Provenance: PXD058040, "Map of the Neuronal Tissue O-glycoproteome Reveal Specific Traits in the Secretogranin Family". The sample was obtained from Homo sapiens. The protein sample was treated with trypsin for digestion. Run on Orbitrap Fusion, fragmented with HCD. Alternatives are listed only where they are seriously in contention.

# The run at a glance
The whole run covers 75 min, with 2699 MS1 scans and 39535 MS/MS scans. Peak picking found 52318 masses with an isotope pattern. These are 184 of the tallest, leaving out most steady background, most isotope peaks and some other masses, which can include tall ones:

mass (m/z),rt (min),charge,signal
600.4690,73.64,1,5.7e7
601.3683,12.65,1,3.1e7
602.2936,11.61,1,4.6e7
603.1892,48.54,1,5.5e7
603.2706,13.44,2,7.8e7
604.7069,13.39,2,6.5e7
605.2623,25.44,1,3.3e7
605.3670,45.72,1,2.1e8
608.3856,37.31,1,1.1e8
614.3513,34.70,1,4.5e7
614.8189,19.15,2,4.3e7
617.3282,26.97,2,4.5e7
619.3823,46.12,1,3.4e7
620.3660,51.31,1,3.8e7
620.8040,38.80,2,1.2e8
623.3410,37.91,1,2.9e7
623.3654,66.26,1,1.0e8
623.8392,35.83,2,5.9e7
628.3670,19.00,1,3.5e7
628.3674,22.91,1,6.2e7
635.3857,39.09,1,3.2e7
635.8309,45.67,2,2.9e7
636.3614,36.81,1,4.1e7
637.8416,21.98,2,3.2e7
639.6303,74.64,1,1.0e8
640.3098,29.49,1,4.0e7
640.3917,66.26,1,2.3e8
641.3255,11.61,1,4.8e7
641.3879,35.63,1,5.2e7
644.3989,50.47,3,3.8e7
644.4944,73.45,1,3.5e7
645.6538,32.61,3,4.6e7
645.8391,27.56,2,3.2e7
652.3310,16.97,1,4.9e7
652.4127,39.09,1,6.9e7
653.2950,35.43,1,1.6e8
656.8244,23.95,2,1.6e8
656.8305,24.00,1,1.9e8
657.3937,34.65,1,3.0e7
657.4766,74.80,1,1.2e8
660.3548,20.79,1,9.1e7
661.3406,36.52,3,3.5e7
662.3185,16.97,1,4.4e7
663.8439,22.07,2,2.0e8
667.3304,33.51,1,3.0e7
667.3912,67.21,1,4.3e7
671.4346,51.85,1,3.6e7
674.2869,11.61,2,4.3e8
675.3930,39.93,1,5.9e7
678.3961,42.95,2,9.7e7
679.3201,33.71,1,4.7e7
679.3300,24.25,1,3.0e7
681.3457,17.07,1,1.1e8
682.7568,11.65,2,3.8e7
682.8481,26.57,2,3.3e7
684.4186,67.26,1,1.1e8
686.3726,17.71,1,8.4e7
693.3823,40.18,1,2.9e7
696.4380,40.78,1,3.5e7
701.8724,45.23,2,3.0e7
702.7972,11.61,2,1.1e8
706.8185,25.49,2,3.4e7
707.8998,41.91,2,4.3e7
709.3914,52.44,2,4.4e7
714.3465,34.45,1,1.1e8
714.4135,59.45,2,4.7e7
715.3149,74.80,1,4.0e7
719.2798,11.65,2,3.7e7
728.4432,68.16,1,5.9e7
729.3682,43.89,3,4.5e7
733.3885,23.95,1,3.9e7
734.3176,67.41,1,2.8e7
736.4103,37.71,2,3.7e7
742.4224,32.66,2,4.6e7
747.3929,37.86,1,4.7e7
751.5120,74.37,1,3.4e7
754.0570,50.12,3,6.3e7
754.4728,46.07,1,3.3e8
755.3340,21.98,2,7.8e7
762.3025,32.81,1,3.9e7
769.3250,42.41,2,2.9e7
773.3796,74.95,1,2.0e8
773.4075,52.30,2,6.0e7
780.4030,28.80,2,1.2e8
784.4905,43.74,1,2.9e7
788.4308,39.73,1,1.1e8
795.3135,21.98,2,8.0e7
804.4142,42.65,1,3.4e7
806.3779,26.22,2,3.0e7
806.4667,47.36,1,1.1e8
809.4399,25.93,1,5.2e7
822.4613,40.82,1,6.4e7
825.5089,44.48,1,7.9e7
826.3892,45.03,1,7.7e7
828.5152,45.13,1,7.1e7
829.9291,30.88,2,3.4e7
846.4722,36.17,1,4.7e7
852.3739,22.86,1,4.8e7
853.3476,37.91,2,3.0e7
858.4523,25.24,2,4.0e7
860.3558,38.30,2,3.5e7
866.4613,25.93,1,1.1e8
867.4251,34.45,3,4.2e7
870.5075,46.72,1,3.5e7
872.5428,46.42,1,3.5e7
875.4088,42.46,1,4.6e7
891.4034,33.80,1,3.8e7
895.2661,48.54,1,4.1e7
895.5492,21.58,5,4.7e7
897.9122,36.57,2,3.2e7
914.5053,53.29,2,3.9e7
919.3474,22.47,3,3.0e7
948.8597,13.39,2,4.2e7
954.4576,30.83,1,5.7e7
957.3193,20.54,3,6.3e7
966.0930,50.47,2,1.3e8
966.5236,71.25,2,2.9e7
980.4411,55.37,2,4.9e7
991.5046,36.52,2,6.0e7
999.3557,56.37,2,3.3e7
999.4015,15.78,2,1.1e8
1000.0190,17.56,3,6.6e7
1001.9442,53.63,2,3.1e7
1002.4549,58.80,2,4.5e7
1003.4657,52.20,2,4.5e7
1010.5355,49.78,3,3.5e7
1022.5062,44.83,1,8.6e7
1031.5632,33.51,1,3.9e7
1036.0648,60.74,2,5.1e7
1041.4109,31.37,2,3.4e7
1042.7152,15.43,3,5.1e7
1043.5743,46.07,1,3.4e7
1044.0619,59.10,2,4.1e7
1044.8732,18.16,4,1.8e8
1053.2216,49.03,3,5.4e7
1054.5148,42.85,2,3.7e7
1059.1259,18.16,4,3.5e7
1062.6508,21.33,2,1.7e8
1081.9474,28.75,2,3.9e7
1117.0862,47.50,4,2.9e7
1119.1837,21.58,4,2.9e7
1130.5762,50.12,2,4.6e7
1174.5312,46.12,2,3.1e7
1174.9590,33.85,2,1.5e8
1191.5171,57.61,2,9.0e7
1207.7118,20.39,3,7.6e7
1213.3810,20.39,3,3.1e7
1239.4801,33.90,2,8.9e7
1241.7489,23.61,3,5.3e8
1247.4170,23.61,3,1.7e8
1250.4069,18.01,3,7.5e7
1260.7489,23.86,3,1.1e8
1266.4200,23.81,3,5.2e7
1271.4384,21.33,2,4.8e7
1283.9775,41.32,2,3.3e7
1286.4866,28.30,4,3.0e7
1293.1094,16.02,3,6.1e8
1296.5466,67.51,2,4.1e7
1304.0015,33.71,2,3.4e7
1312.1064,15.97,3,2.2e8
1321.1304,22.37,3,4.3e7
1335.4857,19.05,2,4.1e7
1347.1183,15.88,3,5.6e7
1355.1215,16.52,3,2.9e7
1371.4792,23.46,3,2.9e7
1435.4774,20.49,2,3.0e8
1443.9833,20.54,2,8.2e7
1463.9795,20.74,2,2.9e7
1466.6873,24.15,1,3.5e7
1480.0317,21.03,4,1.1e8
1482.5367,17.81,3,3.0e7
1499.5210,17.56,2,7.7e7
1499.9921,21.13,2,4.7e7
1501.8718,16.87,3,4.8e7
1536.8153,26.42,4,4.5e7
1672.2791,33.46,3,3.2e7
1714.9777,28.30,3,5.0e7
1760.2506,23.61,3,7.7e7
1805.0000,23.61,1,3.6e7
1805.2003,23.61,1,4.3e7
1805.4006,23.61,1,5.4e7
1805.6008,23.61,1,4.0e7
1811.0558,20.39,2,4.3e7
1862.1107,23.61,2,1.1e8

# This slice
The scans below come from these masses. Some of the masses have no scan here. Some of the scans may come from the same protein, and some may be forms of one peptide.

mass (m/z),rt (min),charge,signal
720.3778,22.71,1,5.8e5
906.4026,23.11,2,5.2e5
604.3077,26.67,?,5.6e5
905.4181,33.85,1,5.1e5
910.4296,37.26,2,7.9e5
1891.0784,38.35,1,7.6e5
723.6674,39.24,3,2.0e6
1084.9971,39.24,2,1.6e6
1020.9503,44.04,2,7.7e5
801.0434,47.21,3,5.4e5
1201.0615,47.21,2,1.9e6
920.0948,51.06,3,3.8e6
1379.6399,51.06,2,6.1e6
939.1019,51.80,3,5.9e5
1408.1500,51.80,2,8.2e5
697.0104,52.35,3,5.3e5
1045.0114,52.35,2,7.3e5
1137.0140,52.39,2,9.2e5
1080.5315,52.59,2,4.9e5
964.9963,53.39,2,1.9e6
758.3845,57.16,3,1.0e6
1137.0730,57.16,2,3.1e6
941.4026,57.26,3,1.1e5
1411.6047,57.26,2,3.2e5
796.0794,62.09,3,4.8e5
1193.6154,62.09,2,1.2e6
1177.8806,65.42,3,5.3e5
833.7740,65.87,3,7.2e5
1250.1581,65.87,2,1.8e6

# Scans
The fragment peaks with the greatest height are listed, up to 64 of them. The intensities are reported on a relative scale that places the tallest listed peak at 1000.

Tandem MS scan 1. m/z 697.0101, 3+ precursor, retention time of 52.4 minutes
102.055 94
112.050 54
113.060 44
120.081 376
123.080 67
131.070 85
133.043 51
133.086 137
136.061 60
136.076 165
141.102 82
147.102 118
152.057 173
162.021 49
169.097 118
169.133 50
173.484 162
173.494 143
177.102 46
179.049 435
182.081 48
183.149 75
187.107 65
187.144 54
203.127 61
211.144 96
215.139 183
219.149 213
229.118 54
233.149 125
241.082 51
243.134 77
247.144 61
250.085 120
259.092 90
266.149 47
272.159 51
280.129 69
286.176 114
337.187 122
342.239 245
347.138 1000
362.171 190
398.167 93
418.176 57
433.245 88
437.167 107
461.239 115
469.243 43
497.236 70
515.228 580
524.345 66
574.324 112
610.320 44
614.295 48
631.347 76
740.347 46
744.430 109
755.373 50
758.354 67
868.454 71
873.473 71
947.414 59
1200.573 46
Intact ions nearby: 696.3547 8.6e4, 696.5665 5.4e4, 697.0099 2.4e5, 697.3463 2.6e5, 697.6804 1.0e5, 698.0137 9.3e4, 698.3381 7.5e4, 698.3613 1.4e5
Fragment matches: y1 (179.049) | y2 (250.085) | y3 (347.138) | y4 (418.176) | y5 (515.228) | y6 (614.295) | y8 (758.354) | b2 (247.144) | b3 (362.171) | b4 (461.239) | b5 (574.324) | b6 (631.347) | b7 (744.430) | b8 (873.473) | y8-18 (740.347) | b11-18 (1200.573) | a2 (219.149) | a4 (433.245) | internal PA-28 (141.102) | internal PA (169.097) | internal SV (187.107) | internal LE-28 (215.139) | internal EE-18 (241.082) | internal LE (243.134) | internal EE (259.092) | internal PAP (266.149) | internal PAPA (337.187) | immonium E (102.055) | immonium F (120.081) | immonium C(cam) (133.043)
Ranked matches:
1. FVDVLGLEEESLGSVPAPAC[Carbamidomethyl]: 99%
From: Ubiquitin carboxyl-terminal hydrolase isozyme L1 (UCHL1, P09936)

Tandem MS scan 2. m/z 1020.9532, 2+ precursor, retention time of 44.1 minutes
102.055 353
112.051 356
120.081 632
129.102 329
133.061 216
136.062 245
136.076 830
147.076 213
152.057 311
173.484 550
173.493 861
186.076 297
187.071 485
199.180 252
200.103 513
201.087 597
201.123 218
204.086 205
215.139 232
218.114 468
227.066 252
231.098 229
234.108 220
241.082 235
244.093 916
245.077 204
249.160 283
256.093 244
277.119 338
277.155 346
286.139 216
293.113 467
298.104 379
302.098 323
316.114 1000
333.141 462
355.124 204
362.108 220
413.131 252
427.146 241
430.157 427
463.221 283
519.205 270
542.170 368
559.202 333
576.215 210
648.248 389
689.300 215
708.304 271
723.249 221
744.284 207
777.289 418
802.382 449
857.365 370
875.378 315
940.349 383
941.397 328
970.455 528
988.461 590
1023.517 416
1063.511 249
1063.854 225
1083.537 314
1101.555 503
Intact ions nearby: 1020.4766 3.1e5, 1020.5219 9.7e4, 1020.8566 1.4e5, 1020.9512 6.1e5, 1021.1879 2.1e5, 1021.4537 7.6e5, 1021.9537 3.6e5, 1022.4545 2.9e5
Fragment matches: y2 (218.114) | y3 (333.141) | y5 (519.205) | y6 (648.248) | y7 (777.289) | y8 (940.349) | b7 (802.382) | b8 (988.461) | b9 (1101.555) | y2-18 (200.103) | y2-17 (201.087) | y3-17 (316.114) | b8-18 (970.455) | b9-18 (1083.537) | a2 (199.180) | internal GED (302.098) | internal GEDQ (430.157) | immonium E (102.055) | immonium Y (136.076)
Ranked matches:
1. LLTETEDWLYEEGEDQA: 99%
From: Heat shock protein 105 kDa (HSPH1, Q92598)

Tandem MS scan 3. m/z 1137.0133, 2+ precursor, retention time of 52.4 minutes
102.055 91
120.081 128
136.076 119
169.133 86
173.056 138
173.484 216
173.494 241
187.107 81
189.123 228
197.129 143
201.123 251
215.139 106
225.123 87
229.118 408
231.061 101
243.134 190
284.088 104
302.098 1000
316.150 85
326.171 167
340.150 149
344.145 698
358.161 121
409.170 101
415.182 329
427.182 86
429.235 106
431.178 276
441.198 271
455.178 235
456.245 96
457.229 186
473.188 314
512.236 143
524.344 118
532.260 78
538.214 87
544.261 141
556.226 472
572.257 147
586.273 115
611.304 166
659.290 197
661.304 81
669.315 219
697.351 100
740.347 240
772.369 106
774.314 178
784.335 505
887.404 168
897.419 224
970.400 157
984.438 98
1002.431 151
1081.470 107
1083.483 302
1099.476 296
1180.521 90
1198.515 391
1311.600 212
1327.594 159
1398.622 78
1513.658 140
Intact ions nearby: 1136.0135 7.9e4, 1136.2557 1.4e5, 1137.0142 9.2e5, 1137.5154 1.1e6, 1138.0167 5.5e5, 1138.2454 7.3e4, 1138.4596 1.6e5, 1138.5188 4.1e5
Fragment matches: y2 (189.123) | y5 (532.260) | y6 (661.304) | b2 (173.056) | b3 (302.098) | b4 (415.182) | b5 (512.236) | b6 (611.304) | b7 (740.347) | b9 (970.400) | b10 (1083.483) | b11 (1198.515) | b12 (1311.600) | b13 (1398.622) | b14 (1513.658) | b3-18 (284.088) | internal DLS (316.150) | internal PVE (326.171) | internal ELD-18 (340.150) | internal VED (344.145) | internal ELD (358.161) | internal IDLS (429.235) | internal DLSD (431.178) | internal PVED (441.198) | internal DIDL (457.229) | internal EDDI (473.188) | internal PVEDD (556.226) | immonium E (102.055)
Ranked matches:
1. DGELPVEDDIDLSDVELDDLG: 99%
From: Protein disulfide-isomerase A6 (PDIA6, Q15084)

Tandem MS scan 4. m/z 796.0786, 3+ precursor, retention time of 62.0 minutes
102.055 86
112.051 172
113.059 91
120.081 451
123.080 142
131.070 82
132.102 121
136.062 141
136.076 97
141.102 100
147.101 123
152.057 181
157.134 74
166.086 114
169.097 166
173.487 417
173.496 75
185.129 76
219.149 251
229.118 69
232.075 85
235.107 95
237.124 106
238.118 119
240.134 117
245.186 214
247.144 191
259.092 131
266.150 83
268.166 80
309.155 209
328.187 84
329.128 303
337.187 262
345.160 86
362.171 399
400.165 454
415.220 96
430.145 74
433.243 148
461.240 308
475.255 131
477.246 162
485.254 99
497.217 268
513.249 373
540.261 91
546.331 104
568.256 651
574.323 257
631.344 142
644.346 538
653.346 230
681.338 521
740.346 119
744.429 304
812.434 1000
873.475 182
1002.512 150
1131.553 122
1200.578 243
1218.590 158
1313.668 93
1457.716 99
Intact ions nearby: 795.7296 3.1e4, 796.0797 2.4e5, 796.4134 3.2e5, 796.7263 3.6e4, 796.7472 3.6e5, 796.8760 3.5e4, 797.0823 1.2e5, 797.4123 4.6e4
Relative to scan 1, the neutral mass is about 297.21 Da heavier. The peaks in common include scan 1's b2, b3, b4, b5, b6, b7 and b8. Moved by the same mass: that scan's y3 to 644.346 (y6 here), y5 to 812.434 (y8 here).
Fragment matches: y1 (132.102) | y2 (245.186) | y6 (644.346) | y8 (812.434) | b2 (247.144) | b3 (362.171) | b4 (461.240) | b5 (574.323) | b6 (631.344) | b7 (744.429) | b8 (873.475) | b9 (1002.512) | b10 (1131.553) | b11 (1218.590) | b11-18 (1200.578) | b12-18 (1313.668) | b14-18 (1457.716) | a2 (219.149) | a4 (433.243) | a5 (546.331) | internal PA-28 (141.102) | internal AL-28 (157.134) | internal PA (169.097) | internal AL (185.129) | internal AC[Carbamidomethyl] (232.075) | internal APA (240.134) | internal EE (259.092) | internal PAP (266.150) | internal VPA (268.166) | internal DVL (328.187) | internal PAC[Carbamidomethyl] (329.128) | internal PAPA (337.187) | internal C[Carbamidomethyl]AL (345.160) | internal APAC[Carbamidomethyl] (400.165) | internal PAPAC[Carbamidomethyl] (497.217) | internal PAC[Carbamidomethyl]AL (513.249) | internal PAPAC[Carbamidomethyl]A (568.256) | immonium E (102.055) | immonium F (120.081)
Ranked matches:
1. FVDVLGLEEESLGSVPAPAC[Carbamidomethyl]ALL: 99%
From: Ubiquitin carboxyl-terminal hydrolase isozyme L1 (UCHL1, P09936)

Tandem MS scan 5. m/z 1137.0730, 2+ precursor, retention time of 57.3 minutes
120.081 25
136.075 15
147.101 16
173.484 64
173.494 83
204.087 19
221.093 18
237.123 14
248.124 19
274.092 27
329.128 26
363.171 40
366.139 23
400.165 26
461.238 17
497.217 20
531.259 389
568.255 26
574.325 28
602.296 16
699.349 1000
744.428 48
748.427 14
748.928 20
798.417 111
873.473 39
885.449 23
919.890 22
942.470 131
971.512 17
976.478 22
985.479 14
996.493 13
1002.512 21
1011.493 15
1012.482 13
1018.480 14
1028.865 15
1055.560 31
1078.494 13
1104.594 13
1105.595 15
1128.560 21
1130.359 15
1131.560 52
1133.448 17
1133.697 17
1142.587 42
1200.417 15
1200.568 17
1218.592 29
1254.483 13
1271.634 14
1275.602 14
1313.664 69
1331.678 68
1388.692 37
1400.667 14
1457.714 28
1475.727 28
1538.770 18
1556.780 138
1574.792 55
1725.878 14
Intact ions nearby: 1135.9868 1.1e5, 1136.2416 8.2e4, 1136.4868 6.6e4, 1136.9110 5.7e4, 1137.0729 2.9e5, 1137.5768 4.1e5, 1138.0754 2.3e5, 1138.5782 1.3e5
Against scan 4, the neutral mass is about 113.08 Da lighter. The peaks in common include that scan's b4, b5, b7, b8, b9, b10 and b11. Moved by the same mass: that scan's y6 to 531.259 (y5 here), y8 to 699.349 (y7 here).
Fragment matches: y3 (363.171) | y5 (531.259) | y6 (602.296) | y7 (699.349) | y8 (798.417) | y9 (885.449) | y10 (942.470) | y11 (1055.560) | y12 (1142.587) | y13 (1271.634) | y14 (1400.667) | b4 (461.238) | b5 (574.325) | b7 (744.428) | b8 (873.473) | b9 (1002.512) | b10 (1131.560) | b11 (1218.592) | b12 (1331.678) | b13 (1388.692) | b14 (1475.727) | b15 (1574.792) | b11-18 (1200.568) | b12-18 (1313.664) | b14-18 (1457.714) | b15-18 (1556.780) | p-17(2+) (1128.560) | internal PAC[Carbamidomethyl] (329.128) | internal APAC[Carbamidomethyl] (400.165) | internal PAPAC[Carbamidomethyl] (497.217) | internal PAPAC[Carbamidomethyl]A (568.255) | immonium F (120.081)
Ranked matches:
1. FVDVLGLEEESLGSVPAPAC[Carbamidomethyl]AL: 99%
From: Ubiquitin carboxyl-terminal hydrolase isozyme L1 (UCHL1, P09936)

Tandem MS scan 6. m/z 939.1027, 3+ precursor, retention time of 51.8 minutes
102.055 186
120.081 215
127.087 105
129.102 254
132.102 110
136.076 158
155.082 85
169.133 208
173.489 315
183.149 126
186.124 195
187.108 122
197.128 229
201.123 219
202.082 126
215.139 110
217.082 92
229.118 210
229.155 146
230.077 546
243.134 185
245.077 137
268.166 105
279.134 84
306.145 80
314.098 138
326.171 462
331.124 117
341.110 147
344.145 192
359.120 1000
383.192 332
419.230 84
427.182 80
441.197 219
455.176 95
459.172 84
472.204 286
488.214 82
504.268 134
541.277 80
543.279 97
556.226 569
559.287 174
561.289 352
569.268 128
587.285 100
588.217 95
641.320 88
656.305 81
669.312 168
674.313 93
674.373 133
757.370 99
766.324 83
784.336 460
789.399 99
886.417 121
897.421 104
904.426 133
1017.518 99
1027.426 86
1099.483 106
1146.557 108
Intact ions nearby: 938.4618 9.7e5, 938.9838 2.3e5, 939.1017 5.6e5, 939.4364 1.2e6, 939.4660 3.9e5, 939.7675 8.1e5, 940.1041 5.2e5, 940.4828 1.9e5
Fragment matches: y1 (132.102) | y4 (504.268) | y5 (561.289) | y6 (674.373) | y7 (789.399) | y8 (904.426) | y9 (1017.518) | y10 (1146.557) | b2 (230.077) | b3 (359.120) | b4 (472.204) | b9 (1027.426) | y2-18 (243.134) | y5-18 (543.279) | y8-18 (886.417) | b3-18 (341.110) | a2 (202.082) | a3 (331.124) | internal PVE (326.171) | internal VED (344.145) | internal PVED (441.197) | internal VEDD (459.172) | internal PVEDD (556.226) | internal PVEDDI (669.312) | immonium E (102.055)
Ranked matches:
1. [Carbamidomethyl]-DGELPVEDDIDLSDVELDDLGKDEL: 70%
2. another sequence or form: 30%
From: Protein disulfide-isomerase A6 (PDIA6, Q15084), if the peptide is right

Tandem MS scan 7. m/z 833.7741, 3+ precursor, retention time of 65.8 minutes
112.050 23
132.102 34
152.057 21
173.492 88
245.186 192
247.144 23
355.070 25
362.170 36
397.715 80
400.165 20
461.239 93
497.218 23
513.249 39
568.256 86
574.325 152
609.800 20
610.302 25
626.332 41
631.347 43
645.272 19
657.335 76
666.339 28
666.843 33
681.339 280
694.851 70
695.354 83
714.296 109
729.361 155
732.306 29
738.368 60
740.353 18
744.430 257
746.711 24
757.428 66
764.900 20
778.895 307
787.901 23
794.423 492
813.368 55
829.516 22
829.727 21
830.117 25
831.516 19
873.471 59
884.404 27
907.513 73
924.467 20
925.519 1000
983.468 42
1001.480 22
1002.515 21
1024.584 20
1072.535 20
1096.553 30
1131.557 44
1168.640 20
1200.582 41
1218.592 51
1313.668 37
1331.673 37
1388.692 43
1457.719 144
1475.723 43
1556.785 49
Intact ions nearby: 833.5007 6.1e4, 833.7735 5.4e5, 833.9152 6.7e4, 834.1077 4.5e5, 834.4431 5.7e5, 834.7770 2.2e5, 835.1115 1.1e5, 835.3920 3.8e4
Relative to scan 4, the neutral mass is about 113.09 Da heavier. Shared peaks include scan 4's b6, b7, b8, b9, b10, b11, y1 and y2. Moved by the same mass: scan 4's y6 to 757.428 (y7 here), y8 to 925.519 (y9 here).
Fragment matches: y1 (132.102) | y2 (245.186) | y7 (757.428) | y9 (925.519) | y10 (1024.584) | y12 (1168.640) | b2 (247.144) | b3 (362.170) | b4 (461.239) | b5 (574.325) | b6 (631.347) | b7 (744.430) | b8 (873.471) | b9 (1002.515) | b10 (1131.557) | b11 (1218.592) | b12 (1331.673) | b13 (1388.692) | b14 (1475.723) | b11-18 (1200.582) | b12-18 (1313.668) | b14-18 (1457.719) | b15-18 (1556.785) | internal APAC[Carbamidomethyl] (400.165) | internal PAPAC[Carbamidomethyl] (497.218) | internal PAC[Carbamidomethyl]AL (513.249) | internal PAPAC[Carbamidomethyl]A (568.256) | internal PAC[Carbamidomethyl]ALL (626.332)
Ranked matches:
1. FVDVLGLEEESLGSVPAPAC[Carbamidomethyl]ALLL: 99%
From: Ubiquitin carboxyl-terminal hydrolase isozyme L1 (UCHL1, P09936)

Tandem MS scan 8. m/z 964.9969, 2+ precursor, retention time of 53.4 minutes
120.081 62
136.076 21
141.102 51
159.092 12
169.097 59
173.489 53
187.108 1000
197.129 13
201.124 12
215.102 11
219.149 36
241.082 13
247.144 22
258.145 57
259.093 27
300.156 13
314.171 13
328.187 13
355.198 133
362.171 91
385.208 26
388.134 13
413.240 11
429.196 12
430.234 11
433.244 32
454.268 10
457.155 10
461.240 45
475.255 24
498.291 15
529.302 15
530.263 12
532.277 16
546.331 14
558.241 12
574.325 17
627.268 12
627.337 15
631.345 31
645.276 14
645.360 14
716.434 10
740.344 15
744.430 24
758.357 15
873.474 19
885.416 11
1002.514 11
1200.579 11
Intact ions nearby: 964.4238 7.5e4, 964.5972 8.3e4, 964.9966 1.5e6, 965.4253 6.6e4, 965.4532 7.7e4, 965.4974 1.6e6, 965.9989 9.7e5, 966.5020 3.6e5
Relative to scan 1, this peptide measures about 160.03 Da lighter. The peaks in common include that scan's b2, b3, b4, b5, b6, b7 and b8. Shifted by that mass: that scan's y3 to 187.108 (y2 here), y4 to 258.145 (y3 here), y5 to 355.198 (y4 here), y6 to 454.268 (y5 here).
Fragment matches: y2 (187.108) | y3 (258.145) | y4 (355.198) | y5 (454.268) | b2 (247.144) | b3 (362.171) | b4 (461.240) | b5 (574.325) | b6 (631.345) | b7 (744.430) | b8 (873.474) | b9 (1002.514) | y2-18 (169.097) | b11-18 (1200.579) | a2 (219.149) | a4 (433.244) | a5 (546.331) | a7 (716.434) | internal VP (197.129) | internal SL (201.124) | internal VD (215.102) | internal EE-18 (241.082) | internal EE (259.093) | internal GLE (300.156) | internal VDV (314.171) | internal DVL (328.187) | internal DVLG (385.208) | internal EEE (388.134) | internal LGLE (413.240) | internal GLEE (429.196) | immonium F (120.081)
Ranked matches:
1. FVDVLGLEEESLGSVPAPA: 99%
From: Ubiquitin carboxyl-terminal hydrolase isozyme L1 (UCHL1, P09936)

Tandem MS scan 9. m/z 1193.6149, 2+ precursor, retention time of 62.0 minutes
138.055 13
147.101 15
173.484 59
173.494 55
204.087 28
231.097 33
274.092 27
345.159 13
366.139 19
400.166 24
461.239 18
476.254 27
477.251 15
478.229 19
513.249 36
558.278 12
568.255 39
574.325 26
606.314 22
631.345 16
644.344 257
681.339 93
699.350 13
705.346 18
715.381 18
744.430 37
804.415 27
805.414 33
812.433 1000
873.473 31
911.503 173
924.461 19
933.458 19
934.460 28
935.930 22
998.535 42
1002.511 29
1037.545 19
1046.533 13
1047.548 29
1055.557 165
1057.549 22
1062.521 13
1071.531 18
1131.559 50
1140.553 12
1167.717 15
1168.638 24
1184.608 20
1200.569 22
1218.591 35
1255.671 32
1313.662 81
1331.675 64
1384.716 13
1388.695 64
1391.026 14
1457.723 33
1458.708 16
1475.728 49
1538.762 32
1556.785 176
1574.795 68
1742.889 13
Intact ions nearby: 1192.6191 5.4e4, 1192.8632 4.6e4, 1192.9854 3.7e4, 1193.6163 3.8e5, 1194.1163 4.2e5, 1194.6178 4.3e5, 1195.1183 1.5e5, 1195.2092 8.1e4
The same neutral mass as scan 4, in a different charge state and at about the same time. Shared peaks include that scan's b6, b7, b8, b9, b10, b11, y6 and y8.
Fragment matches: y4 (476.254) | y6 (644.344) | y7 (715.381) | y8 (812.433) | y9 (911.503) | y10 (998.535) | y11 (1055.557) | y12 (1168.638) | y13 (1255.671) | y14 (1384.716) | b4 (461.239) | b5 (574.325) | b6 (631.345) | b7 (744.430) | b8 (873.473) | b9 (1002.511) | b10 (1131.559) | b11 (1218.591) | b12 (1331.675) | b13 (1388.695) | b14 (1475.728) | b15 (1574.795) | b17 (1742.889) | y11-18 (1037.545) | b11-18 (1200.569) | b12-18 (1313.662) | b14-18 (1457.723) | b15-18 (1556.785) | p-18(2+) (1184.608) | internal C[Carbamidomethyl]AL (345.159) | internal APAC[Carbamidomethyl] (400.166) | internal PAC[Carbamidomethyl]AL (513.249) | internal PAPAC[Carbamidomethyl]A (568.255)
Ranked matches:
1. FVDVLGLEEESLGSVPAPAC[Carbamidomethyl]ALL: 99%
From: Ubiquitin carboxyl-terminal hydrolase isozyme L1 (UCHL1, P09936)

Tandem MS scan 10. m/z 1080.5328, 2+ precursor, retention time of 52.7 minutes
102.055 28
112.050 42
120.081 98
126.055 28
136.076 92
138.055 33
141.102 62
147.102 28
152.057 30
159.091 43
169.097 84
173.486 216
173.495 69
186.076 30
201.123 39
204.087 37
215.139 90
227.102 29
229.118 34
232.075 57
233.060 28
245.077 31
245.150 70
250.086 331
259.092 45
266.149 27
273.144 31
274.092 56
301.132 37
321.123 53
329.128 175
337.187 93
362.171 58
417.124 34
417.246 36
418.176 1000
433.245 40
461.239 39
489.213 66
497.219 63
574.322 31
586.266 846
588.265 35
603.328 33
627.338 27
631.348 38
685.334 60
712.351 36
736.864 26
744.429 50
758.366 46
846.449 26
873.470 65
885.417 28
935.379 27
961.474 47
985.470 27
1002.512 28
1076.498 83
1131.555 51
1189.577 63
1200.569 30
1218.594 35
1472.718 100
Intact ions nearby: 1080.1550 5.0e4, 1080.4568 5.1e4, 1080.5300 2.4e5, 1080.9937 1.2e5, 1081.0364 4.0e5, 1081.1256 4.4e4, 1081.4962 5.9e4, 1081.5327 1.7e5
Against scan 1, this peptide measures about 71.04 Da heavier. Recurring here: that scan's b3, b4, b5, b6, b7 and b8. Shifted by that mass: scan 1's y1 to 250.086 (y2 here), y2 to 321.123 (y3 here), y3 to 418.176 (y4 here), y4 to 489.213 (y5 here), y5 to 586.266 (y6 here).
Fragment matches: y2 (250.086) | y3 (321.123) | y4 (418.176) | y5 (489.213) | y6 (586.266) | y7 (685.334) | b3 (362.171) | b4 (461.239) | b5 (574.322) | b6 (631.348) | b7 (744.429) | b8 (873.470) | b9 (1002.512) | b10 (1131.555) | b11 (1218.594) | y2-18 (232.075) | b11-18 (1200.569) | a4 (433.245) | internal PA-28 (141.102) | internal PA (169.097) | internal SL (201.123) | internal EE (259.092) | internal PAP (266.149) | internal PAC[Carbamidomethyl] (329.128) | internal PAPA (337.187) | internal PAPAC[Carbamidomethyl] (497.219) | immonium E (102.055) | immonium F (120.081)
Ranked matches:
1. FVDVLGLEEESLGSVPAPAC[Carbamidomethyl]A: 99%
From: Ubiquitin carboxyl-terminal hydrolase isozyme L1 (UCHL1, P09936)

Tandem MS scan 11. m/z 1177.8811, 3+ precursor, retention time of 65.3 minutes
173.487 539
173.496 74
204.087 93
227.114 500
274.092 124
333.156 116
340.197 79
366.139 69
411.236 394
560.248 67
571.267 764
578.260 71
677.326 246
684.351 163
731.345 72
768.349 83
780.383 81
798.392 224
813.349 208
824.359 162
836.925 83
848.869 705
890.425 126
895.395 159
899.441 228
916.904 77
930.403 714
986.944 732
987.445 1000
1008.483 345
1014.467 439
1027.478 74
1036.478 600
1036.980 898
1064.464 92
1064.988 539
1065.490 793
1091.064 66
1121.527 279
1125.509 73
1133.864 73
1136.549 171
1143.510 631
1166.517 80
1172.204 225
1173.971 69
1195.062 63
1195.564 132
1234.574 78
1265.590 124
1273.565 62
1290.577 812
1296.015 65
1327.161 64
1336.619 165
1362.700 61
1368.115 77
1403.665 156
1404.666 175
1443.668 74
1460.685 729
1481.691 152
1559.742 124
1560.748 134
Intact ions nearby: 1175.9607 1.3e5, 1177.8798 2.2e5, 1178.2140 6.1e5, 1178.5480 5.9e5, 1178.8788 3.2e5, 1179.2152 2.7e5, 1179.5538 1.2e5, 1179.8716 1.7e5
Fragment matches: none made
Ranked matches: not identified

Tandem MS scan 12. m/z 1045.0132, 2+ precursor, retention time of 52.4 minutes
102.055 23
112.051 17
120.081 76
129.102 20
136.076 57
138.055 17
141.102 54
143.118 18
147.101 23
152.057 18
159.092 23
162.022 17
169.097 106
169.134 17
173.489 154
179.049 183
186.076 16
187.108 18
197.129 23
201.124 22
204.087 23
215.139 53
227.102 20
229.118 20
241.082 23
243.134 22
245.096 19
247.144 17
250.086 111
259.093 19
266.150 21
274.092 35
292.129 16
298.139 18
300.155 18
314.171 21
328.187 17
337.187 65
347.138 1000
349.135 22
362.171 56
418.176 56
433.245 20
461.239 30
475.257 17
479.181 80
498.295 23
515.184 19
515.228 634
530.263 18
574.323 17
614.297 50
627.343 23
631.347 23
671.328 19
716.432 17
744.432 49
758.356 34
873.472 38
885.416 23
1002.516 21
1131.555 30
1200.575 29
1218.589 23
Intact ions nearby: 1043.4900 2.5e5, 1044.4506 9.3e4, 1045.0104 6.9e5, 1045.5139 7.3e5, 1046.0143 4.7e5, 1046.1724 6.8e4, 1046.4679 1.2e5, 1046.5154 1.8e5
Same neutral mass as scan 1, at another charge and at about the same time. Recurring here: that scan's b8, y1, y2, y3, y4, y5, y6 and y8.
Fragment matches: y1 (179.049) | y2 (250.086) | y3 (347.138) | y4 (418.176) | y5 (515.228) | y6 (614.297) | y8 (758.356) | b2 (247.144) | b3 (362.171) | b4 (461.239) | b5 (574.323) | b6 (631.347) | b7 (744.432) | b8 (873.472) | b9 (1002.516) | b10 (1131.555) | b11 (1218.589) | b11-18 (1200.575) | a4 (433.245) | a7 (716.432) | internal PA-28 (141.102) | internal PA (169.097) | internal VP-28 (169.134) | internal SV (187.108) | internal VP (197.129) | internal SL (201.124) | internal LE-28 (215.139) | internal EE-18 (241.082) | internal LE (243.134) | internal EE (259.093) | internal PAP (266.150) | internal GLE (300.155) | internal VDV (314.171) | internal DVL (328.187) | internal PAPA (337.187) | immonium E (102.055) | immonium F (120.081)
Ranked matches:
1. FVDVLGLEEESLGSVPAPAC[Carbamidomethyl]: 99%
From: Ubiquitin carboxyl-terminal hydrolase isozyme L1 (UCHL1, P09936)

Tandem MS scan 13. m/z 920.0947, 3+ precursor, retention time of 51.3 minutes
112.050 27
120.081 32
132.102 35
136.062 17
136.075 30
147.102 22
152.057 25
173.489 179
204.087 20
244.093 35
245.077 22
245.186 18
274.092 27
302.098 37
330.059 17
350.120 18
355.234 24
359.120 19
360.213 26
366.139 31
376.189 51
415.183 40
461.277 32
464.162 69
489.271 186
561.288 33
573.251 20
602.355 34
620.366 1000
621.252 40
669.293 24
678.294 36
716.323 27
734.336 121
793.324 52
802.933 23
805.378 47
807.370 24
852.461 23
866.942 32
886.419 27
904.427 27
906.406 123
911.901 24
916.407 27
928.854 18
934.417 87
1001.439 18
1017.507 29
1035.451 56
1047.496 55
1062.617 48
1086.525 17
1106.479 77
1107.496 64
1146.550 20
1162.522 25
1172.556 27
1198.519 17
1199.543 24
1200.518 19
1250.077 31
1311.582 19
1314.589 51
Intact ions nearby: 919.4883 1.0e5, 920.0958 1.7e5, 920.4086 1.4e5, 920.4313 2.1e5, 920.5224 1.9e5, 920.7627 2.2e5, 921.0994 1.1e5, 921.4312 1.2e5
Against scan 3, this peptide measures about 485.25 Da heavier. The peaks in common include scan 3's b3, b4, b11 and b12. Shifted by that mass: that scan's y5 to 1017.507 (y9 here), y6 to 1146.550 (y10 here).
Fragment matches: y1 (132.102) | y5 (561.288) | y8 (904.427) | y9 (1017.507) | y10 (1146.550) | y21(2+) (1172.556) | b3 (302.098) | b4 (415.183) | b11 (1198.519) | b12 (1311.582) | y8-18 (886.419)
Ranked matches:
1. DGELPVEDDIDLSDVELDDLGKDEL: 90%
From: Protein disulfide-isomerase A6 (PDIA6, Q15084)

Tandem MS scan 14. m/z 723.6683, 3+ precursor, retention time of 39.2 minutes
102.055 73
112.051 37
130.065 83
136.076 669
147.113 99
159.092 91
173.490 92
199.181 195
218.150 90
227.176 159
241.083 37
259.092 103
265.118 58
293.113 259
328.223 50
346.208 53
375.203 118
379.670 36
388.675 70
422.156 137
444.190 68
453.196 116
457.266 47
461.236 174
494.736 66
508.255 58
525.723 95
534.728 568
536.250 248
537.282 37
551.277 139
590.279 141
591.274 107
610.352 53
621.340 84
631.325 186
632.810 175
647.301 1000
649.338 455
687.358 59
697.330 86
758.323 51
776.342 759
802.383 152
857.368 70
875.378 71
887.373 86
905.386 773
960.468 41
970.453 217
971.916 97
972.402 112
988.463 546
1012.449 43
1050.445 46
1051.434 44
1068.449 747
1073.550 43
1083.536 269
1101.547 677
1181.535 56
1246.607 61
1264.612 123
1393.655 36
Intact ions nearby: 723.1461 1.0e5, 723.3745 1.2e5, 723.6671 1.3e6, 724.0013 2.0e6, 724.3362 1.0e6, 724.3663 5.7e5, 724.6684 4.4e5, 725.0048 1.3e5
Compared with scan 2, the neutral mass is about 128.09 Da heavier. Recurring here: scan 2's b7, b8 and b9. Shifted by that mass: that scan's y2 to 346.208 (y3 here), y3 to 461.236 (y4 here), y5 to 647.301 (y6 here), y6 to 776.342 (y7 here), y7 to 905.386 (y8 here).
Fragment matches: y1 (147.113) | y2 (218.150) | y3 (346.208) | y4 (461.236) | y5 (590.279) | y6 (647.301) | y7 (776.342) | y7(2+) (388.675) | y8 (905.386) | y8(2+) (453.196) | y9 (1068.449) | y9(2+) (534.728) | y10 (1181.535) | y10(2+) (591.274) | y16(2+) (971.916) | b2 (227.176) | b3 (328.223) | b4 (457.266) | b6 (687.358) | b7 (802.383) | b8 (988.463) | b9 (1101.547) | b10 (1264.612) | b11 (1393.655) | y7-18(2+) (379.670) | y8-18 (887.373) | y8-18(2+) (444.190) | y9-18 (1050.445) | y9-18(2+) (525.723) | b8-18 (970.453) | b9-18 (1083.536) | b10-18 (1246.607) | a2 (199.181) | a8 (960.468) | a9 (1073.550) | internal EE-18 (241.083) | internal EE (259.092) | internal YE-28 (265.118) | internal YE (293.113) | internal YEE (422.156) | immonium E (102.055) | immonium Y (136.076) | immonium W (159.092)
Ranked matches:
1. LLTETEDWLYEEGEDQAK: 99%
From: Heat shock protein 105 kDa (HSPH1, Q92598)

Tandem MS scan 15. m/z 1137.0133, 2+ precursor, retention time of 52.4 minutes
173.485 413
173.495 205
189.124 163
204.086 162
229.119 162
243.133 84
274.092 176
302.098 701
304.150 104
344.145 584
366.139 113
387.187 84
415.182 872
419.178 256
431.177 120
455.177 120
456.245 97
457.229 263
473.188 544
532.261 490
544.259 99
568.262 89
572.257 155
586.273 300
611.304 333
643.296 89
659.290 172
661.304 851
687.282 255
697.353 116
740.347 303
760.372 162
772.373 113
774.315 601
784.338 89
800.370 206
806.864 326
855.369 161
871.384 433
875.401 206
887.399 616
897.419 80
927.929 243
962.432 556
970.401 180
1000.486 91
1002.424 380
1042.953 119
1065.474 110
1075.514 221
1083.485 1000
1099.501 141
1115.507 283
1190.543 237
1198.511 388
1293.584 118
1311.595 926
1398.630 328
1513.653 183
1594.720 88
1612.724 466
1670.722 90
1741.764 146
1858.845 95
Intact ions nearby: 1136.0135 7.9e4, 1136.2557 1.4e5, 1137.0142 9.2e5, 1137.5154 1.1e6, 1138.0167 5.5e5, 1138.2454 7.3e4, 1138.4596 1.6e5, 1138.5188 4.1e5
The same precursor as scan 3 and at about the same time. The peaks in common include scan 3's b10, b11, b12, b13, b14, y2, y5 and y6.
Fragment matches: y2 (189.124) | y3 (304.150) | y4 (419.178) | y5 (532.261) | y6 (661.304) | y7 (760.372) | y8 (875.401) | y9 (962.432) | y10 (1075.514) | y11 (1190.543) | y17 (1858.845) | b3 (302.098) | b4 (415.182) | b6 (611.304) | b7 (740.347) | b8 (855.369) | b9 (970.401) | b10 (1083.485) | b11 (1198.511) | b12 (1311.595) | b13 (1398.630) | b14 (1513.653) | b15 (1612.724) | b16 (1741.764) | y6-18 (643.296) | b10-18 (1065.474) | b12-18 (1293.584) | b15-18 (1594.720) | a4 (387.187) | internal VE (229.119) | internal EL (243.133) | internal VED (344.145) | internal DLSD (431.177) | internal DIDL (457.229) | internal EDDI (473.188)
Ranked matches:
1. DGELPVEDDIDLSDVELDDLG: 99%
From: Protein disulfide-isomerase A6 (PDIA6, Q15084)

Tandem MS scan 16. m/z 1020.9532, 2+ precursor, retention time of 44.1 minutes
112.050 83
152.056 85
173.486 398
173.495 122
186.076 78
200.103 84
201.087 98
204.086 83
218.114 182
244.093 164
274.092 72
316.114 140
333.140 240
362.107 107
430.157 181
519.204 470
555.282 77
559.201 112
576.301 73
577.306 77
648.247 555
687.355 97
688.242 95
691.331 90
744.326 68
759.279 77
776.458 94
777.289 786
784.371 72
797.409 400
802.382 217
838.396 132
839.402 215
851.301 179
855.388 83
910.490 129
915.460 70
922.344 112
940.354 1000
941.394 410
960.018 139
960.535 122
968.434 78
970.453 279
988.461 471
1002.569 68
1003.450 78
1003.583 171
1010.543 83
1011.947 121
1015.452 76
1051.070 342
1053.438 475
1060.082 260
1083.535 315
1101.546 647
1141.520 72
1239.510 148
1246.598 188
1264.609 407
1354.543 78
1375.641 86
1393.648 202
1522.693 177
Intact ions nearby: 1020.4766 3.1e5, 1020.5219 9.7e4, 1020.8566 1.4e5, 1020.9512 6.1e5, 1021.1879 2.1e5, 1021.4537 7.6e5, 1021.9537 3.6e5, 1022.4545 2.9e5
The same precursor as scan 2 and at about the same time. Recurring here: that scan's b8, b9, y2, y3, y5, y6, y7 and y8.
Fragment matches: y2 (218.114) | y3 (333.140) | y5 (519.204) | y6 (648.247) | y7 (777.289) | y8 (940.354) | y9 (1053.438) | y10 (1239.510) | y11 (1354.543) | b6 (687.355) | b7 (802.382) | b8 (988.461) | b9 (1101.546) | b10 (1264.609) | b11 (1393.648) | b12 (1522.693) | y2-18 (200.103) | y2-17 (201.087) | y3-17 (316.114) | y7-18 (759.279) | y8-18 (922.344) | b7-18 (784.371) | b8-18 (970.453) | b9-18 (1083.535) | b10-18 (1246.598) | b11-18 (1375.641) | p-18(2+) (1011.947) | internal DQ (244.093) | internal GEDQ (430.157)
Ranked matches:
1. LLTETEDWLYEEGEDQA: 99%
From: Heat shock protein 105 kDa (HSPH1, Q92598)

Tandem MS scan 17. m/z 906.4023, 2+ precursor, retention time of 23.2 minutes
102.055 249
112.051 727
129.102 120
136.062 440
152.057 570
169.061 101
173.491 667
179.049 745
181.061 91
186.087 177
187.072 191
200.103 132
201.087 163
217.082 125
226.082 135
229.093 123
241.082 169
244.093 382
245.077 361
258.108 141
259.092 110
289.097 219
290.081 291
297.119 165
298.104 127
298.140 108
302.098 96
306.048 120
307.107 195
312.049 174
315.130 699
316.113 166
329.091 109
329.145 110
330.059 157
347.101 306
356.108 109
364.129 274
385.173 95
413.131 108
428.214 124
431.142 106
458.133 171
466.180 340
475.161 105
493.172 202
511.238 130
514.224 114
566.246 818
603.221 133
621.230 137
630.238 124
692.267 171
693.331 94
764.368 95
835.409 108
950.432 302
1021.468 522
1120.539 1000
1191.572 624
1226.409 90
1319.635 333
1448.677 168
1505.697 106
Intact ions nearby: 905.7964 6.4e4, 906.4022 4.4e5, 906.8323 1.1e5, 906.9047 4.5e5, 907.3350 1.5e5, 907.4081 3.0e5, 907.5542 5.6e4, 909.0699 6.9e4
Fragment matches: y1 (179.049) | y2 (307.107) | y3 (364.129) | y4 (493.172) | y5 (621.230) | y6 (692.267) | b2 (244.093) | b3 (315.130) | b4 (428.214) | b8 (835.409) | b9 (950.432) | b10 (1021.468) | b10(2+) (511.238) | b11 (1120.539) | b12 (1191.572) | b13 (1319.635) | b14 (1448.677) | b15 (1505.697) | y2-18 (289.097) | y2-17 (290.081) | y3-17 (347.101) | y4-18 (475.161) | y5-18 (603.221) | b2-18 (226.082) | b3-18 (297.119) | b3-17 (298.104) | internal GQ (186.087) | internal DA (187.072) | internal QA (200.103) | internal EA (201.087) | internal QE (258.108) | internal AQE (329.145) | immonium E (102.055)
Ranked matches:
1. NEAIQAAHDAVAQEGQC[Carbamidomethyl]: 95%
From: Ubiquitin carboxyl-terminal hydrolase isozyme L1 (UCHL1, P09936)

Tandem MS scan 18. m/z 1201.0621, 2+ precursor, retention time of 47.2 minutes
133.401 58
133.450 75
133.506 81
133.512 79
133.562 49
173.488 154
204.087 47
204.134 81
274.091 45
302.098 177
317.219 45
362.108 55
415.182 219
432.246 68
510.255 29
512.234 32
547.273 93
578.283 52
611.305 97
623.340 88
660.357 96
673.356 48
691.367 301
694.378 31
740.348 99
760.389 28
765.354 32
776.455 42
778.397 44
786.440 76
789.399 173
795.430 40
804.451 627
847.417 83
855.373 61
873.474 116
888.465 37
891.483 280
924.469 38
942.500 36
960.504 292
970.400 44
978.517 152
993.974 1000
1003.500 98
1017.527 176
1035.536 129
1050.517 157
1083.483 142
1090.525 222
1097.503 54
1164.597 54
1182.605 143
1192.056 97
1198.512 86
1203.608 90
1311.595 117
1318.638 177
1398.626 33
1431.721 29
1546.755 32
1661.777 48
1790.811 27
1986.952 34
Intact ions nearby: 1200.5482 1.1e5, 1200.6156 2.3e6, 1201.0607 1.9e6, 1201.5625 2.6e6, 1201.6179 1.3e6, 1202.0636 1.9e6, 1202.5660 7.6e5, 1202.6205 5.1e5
Relative to scan 3, this peptide measures about 128.10 Da heavier. Recurring here: scan 3's b5, b6, b7, b9, b10, b11, b12 and b13. Moved by the same mass: scan 3's y2 to 317.219 (y3 here), y5 to 660.357 (y6 here), y6 to 789.399 (y7 here).
Fragment matches: y2 (204.134) | y3 (317.219) | y4 (432.246) | y5 (547.273) | y6 (660.357) | y7 (789.399) | y8 (888.465) | y9 (1003.500) | y10 (1090.525) | y11 (1203.608) | y12 (1318.638) | y13 (1431.721) | y14 (1546.755) | y15 (1661.777) | y16 (1790.811) | y18 (1986.952) | y18(2+) (993.974) | y19(2+) (1050.517) | b3 (302.098) | b4 (415.182) | b5 (512.234) | b6 (611.305) | b7 (740.348) | b8 (855.373) | b9 (970.400) | b10 (1083.483) | b11 (1198.512) | b12 (1311.595) | b13 (1398.626) | p-18(2+) (1192.056)
Ranked matches:
1. DGELPVEDDIDLSDVELDDLGK: 99%
From: Protein disulfide-isomerase A6 (PDIA6, Q15084)

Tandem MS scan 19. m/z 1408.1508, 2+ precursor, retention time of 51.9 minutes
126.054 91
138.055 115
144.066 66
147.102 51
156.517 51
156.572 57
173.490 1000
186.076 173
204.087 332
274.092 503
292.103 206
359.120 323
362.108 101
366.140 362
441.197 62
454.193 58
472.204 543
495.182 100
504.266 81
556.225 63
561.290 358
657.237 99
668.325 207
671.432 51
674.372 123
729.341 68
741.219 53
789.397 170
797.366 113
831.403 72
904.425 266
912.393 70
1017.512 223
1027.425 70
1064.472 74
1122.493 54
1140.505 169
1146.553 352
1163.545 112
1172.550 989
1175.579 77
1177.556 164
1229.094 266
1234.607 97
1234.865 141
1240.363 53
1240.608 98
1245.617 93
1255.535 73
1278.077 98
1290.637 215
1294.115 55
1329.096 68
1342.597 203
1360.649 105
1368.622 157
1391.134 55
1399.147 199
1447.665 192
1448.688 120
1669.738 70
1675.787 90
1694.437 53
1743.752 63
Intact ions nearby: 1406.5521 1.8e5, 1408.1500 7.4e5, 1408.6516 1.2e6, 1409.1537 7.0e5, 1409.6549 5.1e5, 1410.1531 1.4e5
Fragment matches: y4 (504.266) | y5 (561.290) | y6 (674.372) | y7 (789.397) | y8 (904.425) | y9 (1017.512) | y10 (1146.553) | y11 (1245.617) | y12 (1360.649) | y13 (1447.665) | y15 (1675.787) | y21(2+) (1172.550) | y22(2+) (1229.094) | b3 (359.120) | b4 (472.204) | b6 (668.325) | b7 (797.366) | b8 (912.393) | b9 (1027.425) | b10 (1140.505) | b11 (1255.535) | b12 (1368.622) | b15 (1669.738) | b23(2+) (1278.077) | b24(2+) (1342.597) | y21-18(2+) (1163.545) | b4-18 (454.193) | b10-18 (1122.493) | p-18(2+) (1399.147) | internal PVED (441.197) | internal PVEDD (556.225)
Ranked matches:
1. [Carbamidomethyl]-DGELPVEDDIDLSDVELDDLGKDEL: 35%
2. DGE[Carbamidomethyl]LPVEDDIDLSDVELDDLGKDEL: 15%
3. D[Carbamidomethyl]GELPVEDDIDLSDVELDDLGKDEL: 15%
4. another sequence or form: 35%
These differ only in where the modification sits.
From: Protein disulfide-isomerase A6 (PDIA6, Q15084), if the peptide is right

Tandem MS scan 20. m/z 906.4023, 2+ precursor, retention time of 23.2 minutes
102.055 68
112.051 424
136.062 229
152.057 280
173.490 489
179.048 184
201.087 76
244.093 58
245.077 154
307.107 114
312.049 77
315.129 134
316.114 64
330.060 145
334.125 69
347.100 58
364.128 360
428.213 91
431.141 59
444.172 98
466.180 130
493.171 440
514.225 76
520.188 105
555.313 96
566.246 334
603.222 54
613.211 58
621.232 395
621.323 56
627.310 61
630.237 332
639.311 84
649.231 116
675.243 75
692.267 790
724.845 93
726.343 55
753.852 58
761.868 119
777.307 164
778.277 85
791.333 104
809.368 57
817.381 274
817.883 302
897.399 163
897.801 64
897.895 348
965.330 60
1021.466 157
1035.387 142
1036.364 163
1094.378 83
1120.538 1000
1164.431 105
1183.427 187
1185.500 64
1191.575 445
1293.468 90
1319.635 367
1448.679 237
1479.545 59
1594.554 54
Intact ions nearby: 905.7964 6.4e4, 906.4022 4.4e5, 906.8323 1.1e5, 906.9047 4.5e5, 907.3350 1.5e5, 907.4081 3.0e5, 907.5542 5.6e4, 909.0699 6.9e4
The same precursor as scan 17 and at about the same time. The peaks in common include that scan's b13, b14, y1, y2, y3, y4, y5 and y6.
Fragment matches: y1 (179.048) | y2 (307.107) | y3 (364.128) | y4 (493.171) | y5 (621.232) | y6 (692.267) | y7 (791.333) | y11 (1185.500) | b2 (244.093) | b3 (315.129) | b4 (428.213) | b6 (627.310) | b10 (1021.466) | b11 (1120.538) | b12 (1191.575) | b13 (1319.635) | b14 (1448.679) | b14(2+) (724.845) | b16(2+) (817.381) | y3-17 (347.100) | y5-18 (603.222) | y6-17 (675.243) | p-18(2+) (897.399) | p-17(2+) (897.895) | internal EA (201.087) | immonium E (102.055) | b16(2+) M+1 (817.883)
Ranked matches:
1. NEAIQAAHDAVAQEGQC[Carbamidomethyl]: 99%
From: Ubiquitin carboxyl-terminal hydrolase isozyme L1 (UCHL1, P09936)

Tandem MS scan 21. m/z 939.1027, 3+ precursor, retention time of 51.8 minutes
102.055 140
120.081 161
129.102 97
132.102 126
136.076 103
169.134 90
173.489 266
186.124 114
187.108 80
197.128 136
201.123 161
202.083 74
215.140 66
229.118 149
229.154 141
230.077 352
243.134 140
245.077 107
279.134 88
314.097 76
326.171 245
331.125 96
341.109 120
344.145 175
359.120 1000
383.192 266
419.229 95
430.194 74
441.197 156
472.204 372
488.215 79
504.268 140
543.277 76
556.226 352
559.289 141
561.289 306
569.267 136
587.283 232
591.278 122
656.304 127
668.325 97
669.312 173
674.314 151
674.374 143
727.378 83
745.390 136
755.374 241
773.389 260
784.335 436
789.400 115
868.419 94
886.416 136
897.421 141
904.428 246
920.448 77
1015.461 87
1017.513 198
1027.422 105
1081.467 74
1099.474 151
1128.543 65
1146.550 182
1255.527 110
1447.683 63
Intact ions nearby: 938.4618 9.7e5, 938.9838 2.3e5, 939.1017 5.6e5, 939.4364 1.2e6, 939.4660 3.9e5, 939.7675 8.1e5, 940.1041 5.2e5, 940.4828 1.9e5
Against scan 13, the neutral mass is about 57.02 Da heavier. Shared peaks include that scan's y1, y5, y8, y9 and y10. Shifted by that mass: that scan's b3 to 359.120, b4 to 472.204, b11 to 1255.527.
Fragment matches: y1 (132.102) | y4 (504.268) | y5 (561.289) | y6 (674.374) | y7 (789.400) | y8 (904.428) | y9 (1017.513) | y10 (1146.550) | y13 (1447.683) | b2 (230.077) | b3 (359.120) | b4 (472.204) | b6 (668.325) | b9 (1027.422) | b11 (1255.527) | y2-18 (243.134) | y5-18 (543.277) | y8-18 (886.416) | y10-18 (1128.543) | b3-18 (341.109) | a2 (202.083) | a3 (331.125) | internal PV-28 (169.134) | internal GK (186.124) | internal PV (197.128) | internal LS (201.123) | internal VE (229.118) | internal ED (245.077) | internal PVE (326.171) | internal VED (344.145) | internal GKDE (430.194) | internal PVED (441.197) | internal PVEDD (556.226) | internal PVEDDI (669.312) | immonium E (102.055)
Ranked matches:
1. [Carbamidomethyl]-DGELPVEDDIDLSDVELDDLGKDEL: 75%
2. another sequence or form: 25%
From: Protein disulfide-isomerase A6 (PDIA6, Q15084), if the peptide is right

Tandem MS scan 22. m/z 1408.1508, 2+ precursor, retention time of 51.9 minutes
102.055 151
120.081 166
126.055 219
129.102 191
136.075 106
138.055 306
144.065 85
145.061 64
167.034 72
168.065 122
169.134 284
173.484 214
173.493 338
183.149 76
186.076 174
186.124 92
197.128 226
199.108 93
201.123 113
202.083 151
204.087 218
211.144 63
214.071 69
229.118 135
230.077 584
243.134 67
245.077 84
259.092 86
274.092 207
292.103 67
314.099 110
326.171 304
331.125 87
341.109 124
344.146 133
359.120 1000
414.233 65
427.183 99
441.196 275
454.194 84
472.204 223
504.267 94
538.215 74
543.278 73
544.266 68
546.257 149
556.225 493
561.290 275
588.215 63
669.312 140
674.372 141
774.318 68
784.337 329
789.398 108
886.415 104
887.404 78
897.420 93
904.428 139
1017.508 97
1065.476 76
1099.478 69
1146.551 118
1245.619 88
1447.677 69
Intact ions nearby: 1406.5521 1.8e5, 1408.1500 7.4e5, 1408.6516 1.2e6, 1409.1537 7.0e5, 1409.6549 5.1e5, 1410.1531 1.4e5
Compared with scan 13, this peptide measures about 57.02 Da heavier. Shared peaks include scan 13's y5, y8, y9 and y10. Shifted by that mass: scan 13's b3 to 359.120, b4 to 472.204.
Fragment matches: y4 (504.267) | y5 (561.290) | y6 (674.372) | y7 (789.398) | y8 (904.428) | y9 (1017.508) | y10 (1146.551) | y11 (1245.619) | y13 (1447.677) | b2 (230.077) | b3 (359.120) | b4 (472.204) | y2-18 (243.134) | y5-18 (543.278) | y5-17 (544.266) | y8-18 (886.415) | y8-17 (887.404) | y19-18(2+) (1065.476) | b3-18 (341.109) | b4-18 (454.194) | a1 (145.061) | a2 (202.083) | a3 (331.125) | internal PVE (326.171) | internal VED (344.146) | internal DLGK (414.233) | internal PVED (441.196) | internal PVEDD (556.225) | internal PVEDDI (669.312) | immonium E (102.055)
Ranked matches:
1. [Carbamidomethyl]-DGELPVEDDIDLSDVELDDLGKDEL: 70%
2. another sequence or form: 30%
From: Protein disulfide-isomerase A6 (PDIA6, Q15084), if the peptide is right

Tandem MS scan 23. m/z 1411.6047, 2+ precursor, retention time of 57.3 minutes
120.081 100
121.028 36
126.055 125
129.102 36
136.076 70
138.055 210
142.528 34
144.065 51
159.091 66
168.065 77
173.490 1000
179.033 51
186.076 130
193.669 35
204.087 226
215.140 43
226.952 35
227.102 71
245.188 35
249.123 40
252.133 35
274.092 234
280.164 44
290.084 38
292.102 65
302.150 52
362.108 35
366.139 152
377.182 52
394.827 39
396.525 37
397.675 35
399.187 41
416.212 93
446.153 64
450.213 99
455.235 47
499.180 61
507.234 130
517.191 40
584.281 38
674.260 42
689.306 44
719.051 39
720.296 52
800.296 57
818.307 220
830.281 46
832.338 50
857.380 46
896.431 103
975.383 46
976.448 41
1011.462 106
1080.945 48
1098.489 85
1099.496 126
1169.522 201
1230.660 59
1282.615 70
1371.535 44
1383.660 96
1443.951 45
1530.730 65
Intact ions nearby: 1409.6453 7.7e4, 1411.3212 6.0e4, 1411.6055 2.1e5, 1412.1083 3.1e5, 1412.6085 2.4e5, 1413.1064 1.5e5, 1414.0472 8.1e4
Fragment matches: y3 (450.213) | y4 (507.234) | y7 (896.431) | y8 (1011.462) | y9 (1098.489) | y10 (1169.522) | y11 (1282.615) | y12 (1383.660) | y13 (1530.730) | b6 (517.191) | b9 (832.338) | b6-18 (499.180) | immonium F (120.081)
Ranked matches:
1. ASGDGESLDEDSEFTLASDFEIGHFF: 90%
From: Nucleosome assembly protein 1-like 4 (NAP1L4, Q99733)

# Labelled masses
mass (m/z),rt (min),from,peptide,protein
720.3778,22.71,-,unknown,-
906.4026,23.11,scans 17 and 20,NEAIQAAHDAVAQEGQC[Carbamidomethyl],UCHL1
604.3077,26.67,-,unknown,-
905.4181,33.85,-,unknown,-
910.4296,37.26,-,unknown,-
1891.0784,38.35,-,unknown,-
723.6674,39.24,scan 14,LLTETEDWLYEEGEDQAK,HSPH1
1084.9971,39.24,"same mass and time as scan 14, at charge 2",LLTETEDWLYEEGEDQAK,HSPH1
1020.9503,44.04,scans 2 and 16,LLTETEDWLYEEGEDQA,HSPH1
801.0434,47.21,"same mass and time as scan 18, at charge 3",DGELPVEDDIDLSDVELDDLGK,PDIA6
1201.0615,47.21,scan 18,DGELPVEDDIDLSDVELDDLGK,PDIA6
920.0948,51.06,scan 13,DGELPVEDDIDLSDVELDDLGKDEL,PDIA6
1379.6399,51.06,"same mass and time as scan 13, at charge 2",DGELPVEDDIDLSDVELDDLGKDEL,PDIA6
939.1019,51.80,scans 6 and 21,[Carbamidomethyl]-DGELPVEDDIDLSDVELDDLGKDEL (uncertain),"PDIA6, if the peptide is right"
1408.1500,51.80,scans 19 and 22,[Carbamidomethyl]-DGELPVEDDIDLSDVELDDLGKDEL (uncertain),"PDIA6, if the peptide is right"
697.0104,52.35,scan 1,FVDVLGLEEESLGSVPAPAC[Carbamidomethyl],UCHL1
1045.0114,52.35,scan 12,FVDVLGLEEESLGSVPAPAC[Carbamidomethyl],UCHL1
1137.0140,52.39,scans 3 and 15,DGELPVEDDIDLSDVELDDLG,PDIA6
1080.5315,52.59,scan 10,FVDVLGLEEESLGSVPAPAC[Carbamidomethyl]A,UCHL1
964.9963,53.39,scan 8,FVDVLGLEEESLGSVPAPA,UCHL1
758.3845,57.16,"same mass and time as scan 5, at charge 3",FVDVLGLEEESLGSVPAPAC[Carbamidomethyl]AL,UCHL1
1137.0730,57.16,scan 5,FVDVLGLEEESLGSVPAPAC[Carbamidomethyl]AL,UCHL1
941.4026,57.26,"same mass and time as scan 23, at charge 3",ASGDGESLDEDSEFTLASDFEIGHFF,NAP1L4
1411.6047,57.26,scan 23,ASGDGESLDEDSEFTLASDFEIGHFF,NAP1L4
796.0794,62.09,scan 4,FVDVLGLEEESLGSVPAPAC[Carbamidomethyl]ALL,UCHL1
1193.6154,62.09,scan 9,FVDVLGLEEESLGSVPAPAC[Carbamidomethyl]ALL,UCHL1
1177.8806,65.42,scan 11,unknown,-
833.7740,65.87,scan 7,FVDVLGLEEESLGSVPAPAC[Carbamidomethyl]ALLL,UCHL1
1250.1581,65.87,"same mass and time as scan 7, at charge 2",FVDVLGLEEESLGSVPAPAC[Carbamidomethyl]ALLL,UCHL1

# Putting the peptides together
- Scans 1, 4, 5, 7, 8, 9, 10, 12, 17 and 20: 7 peptides of Ubiquitin carboxyl-terminal hydrolase isozyme L1 (UCHL1, P09936). These scans cover residues 28-51 and 136-152 of its 223 residues.
- Scans 2, 14 and 16: 2 peptides of Heat shock protein 105 kDa (HSPH1, Q92598). These scans cover residues 668-685 of its 858 residues.
- Scans 3, 13, 15 and 18: 3 peptides of Protein disulfide-isomerase A6 (PDIA6, Q15084). These scans cover residues 416-440 of its 440 residues. Scans 6, 19, 21 and 22 may belong here too.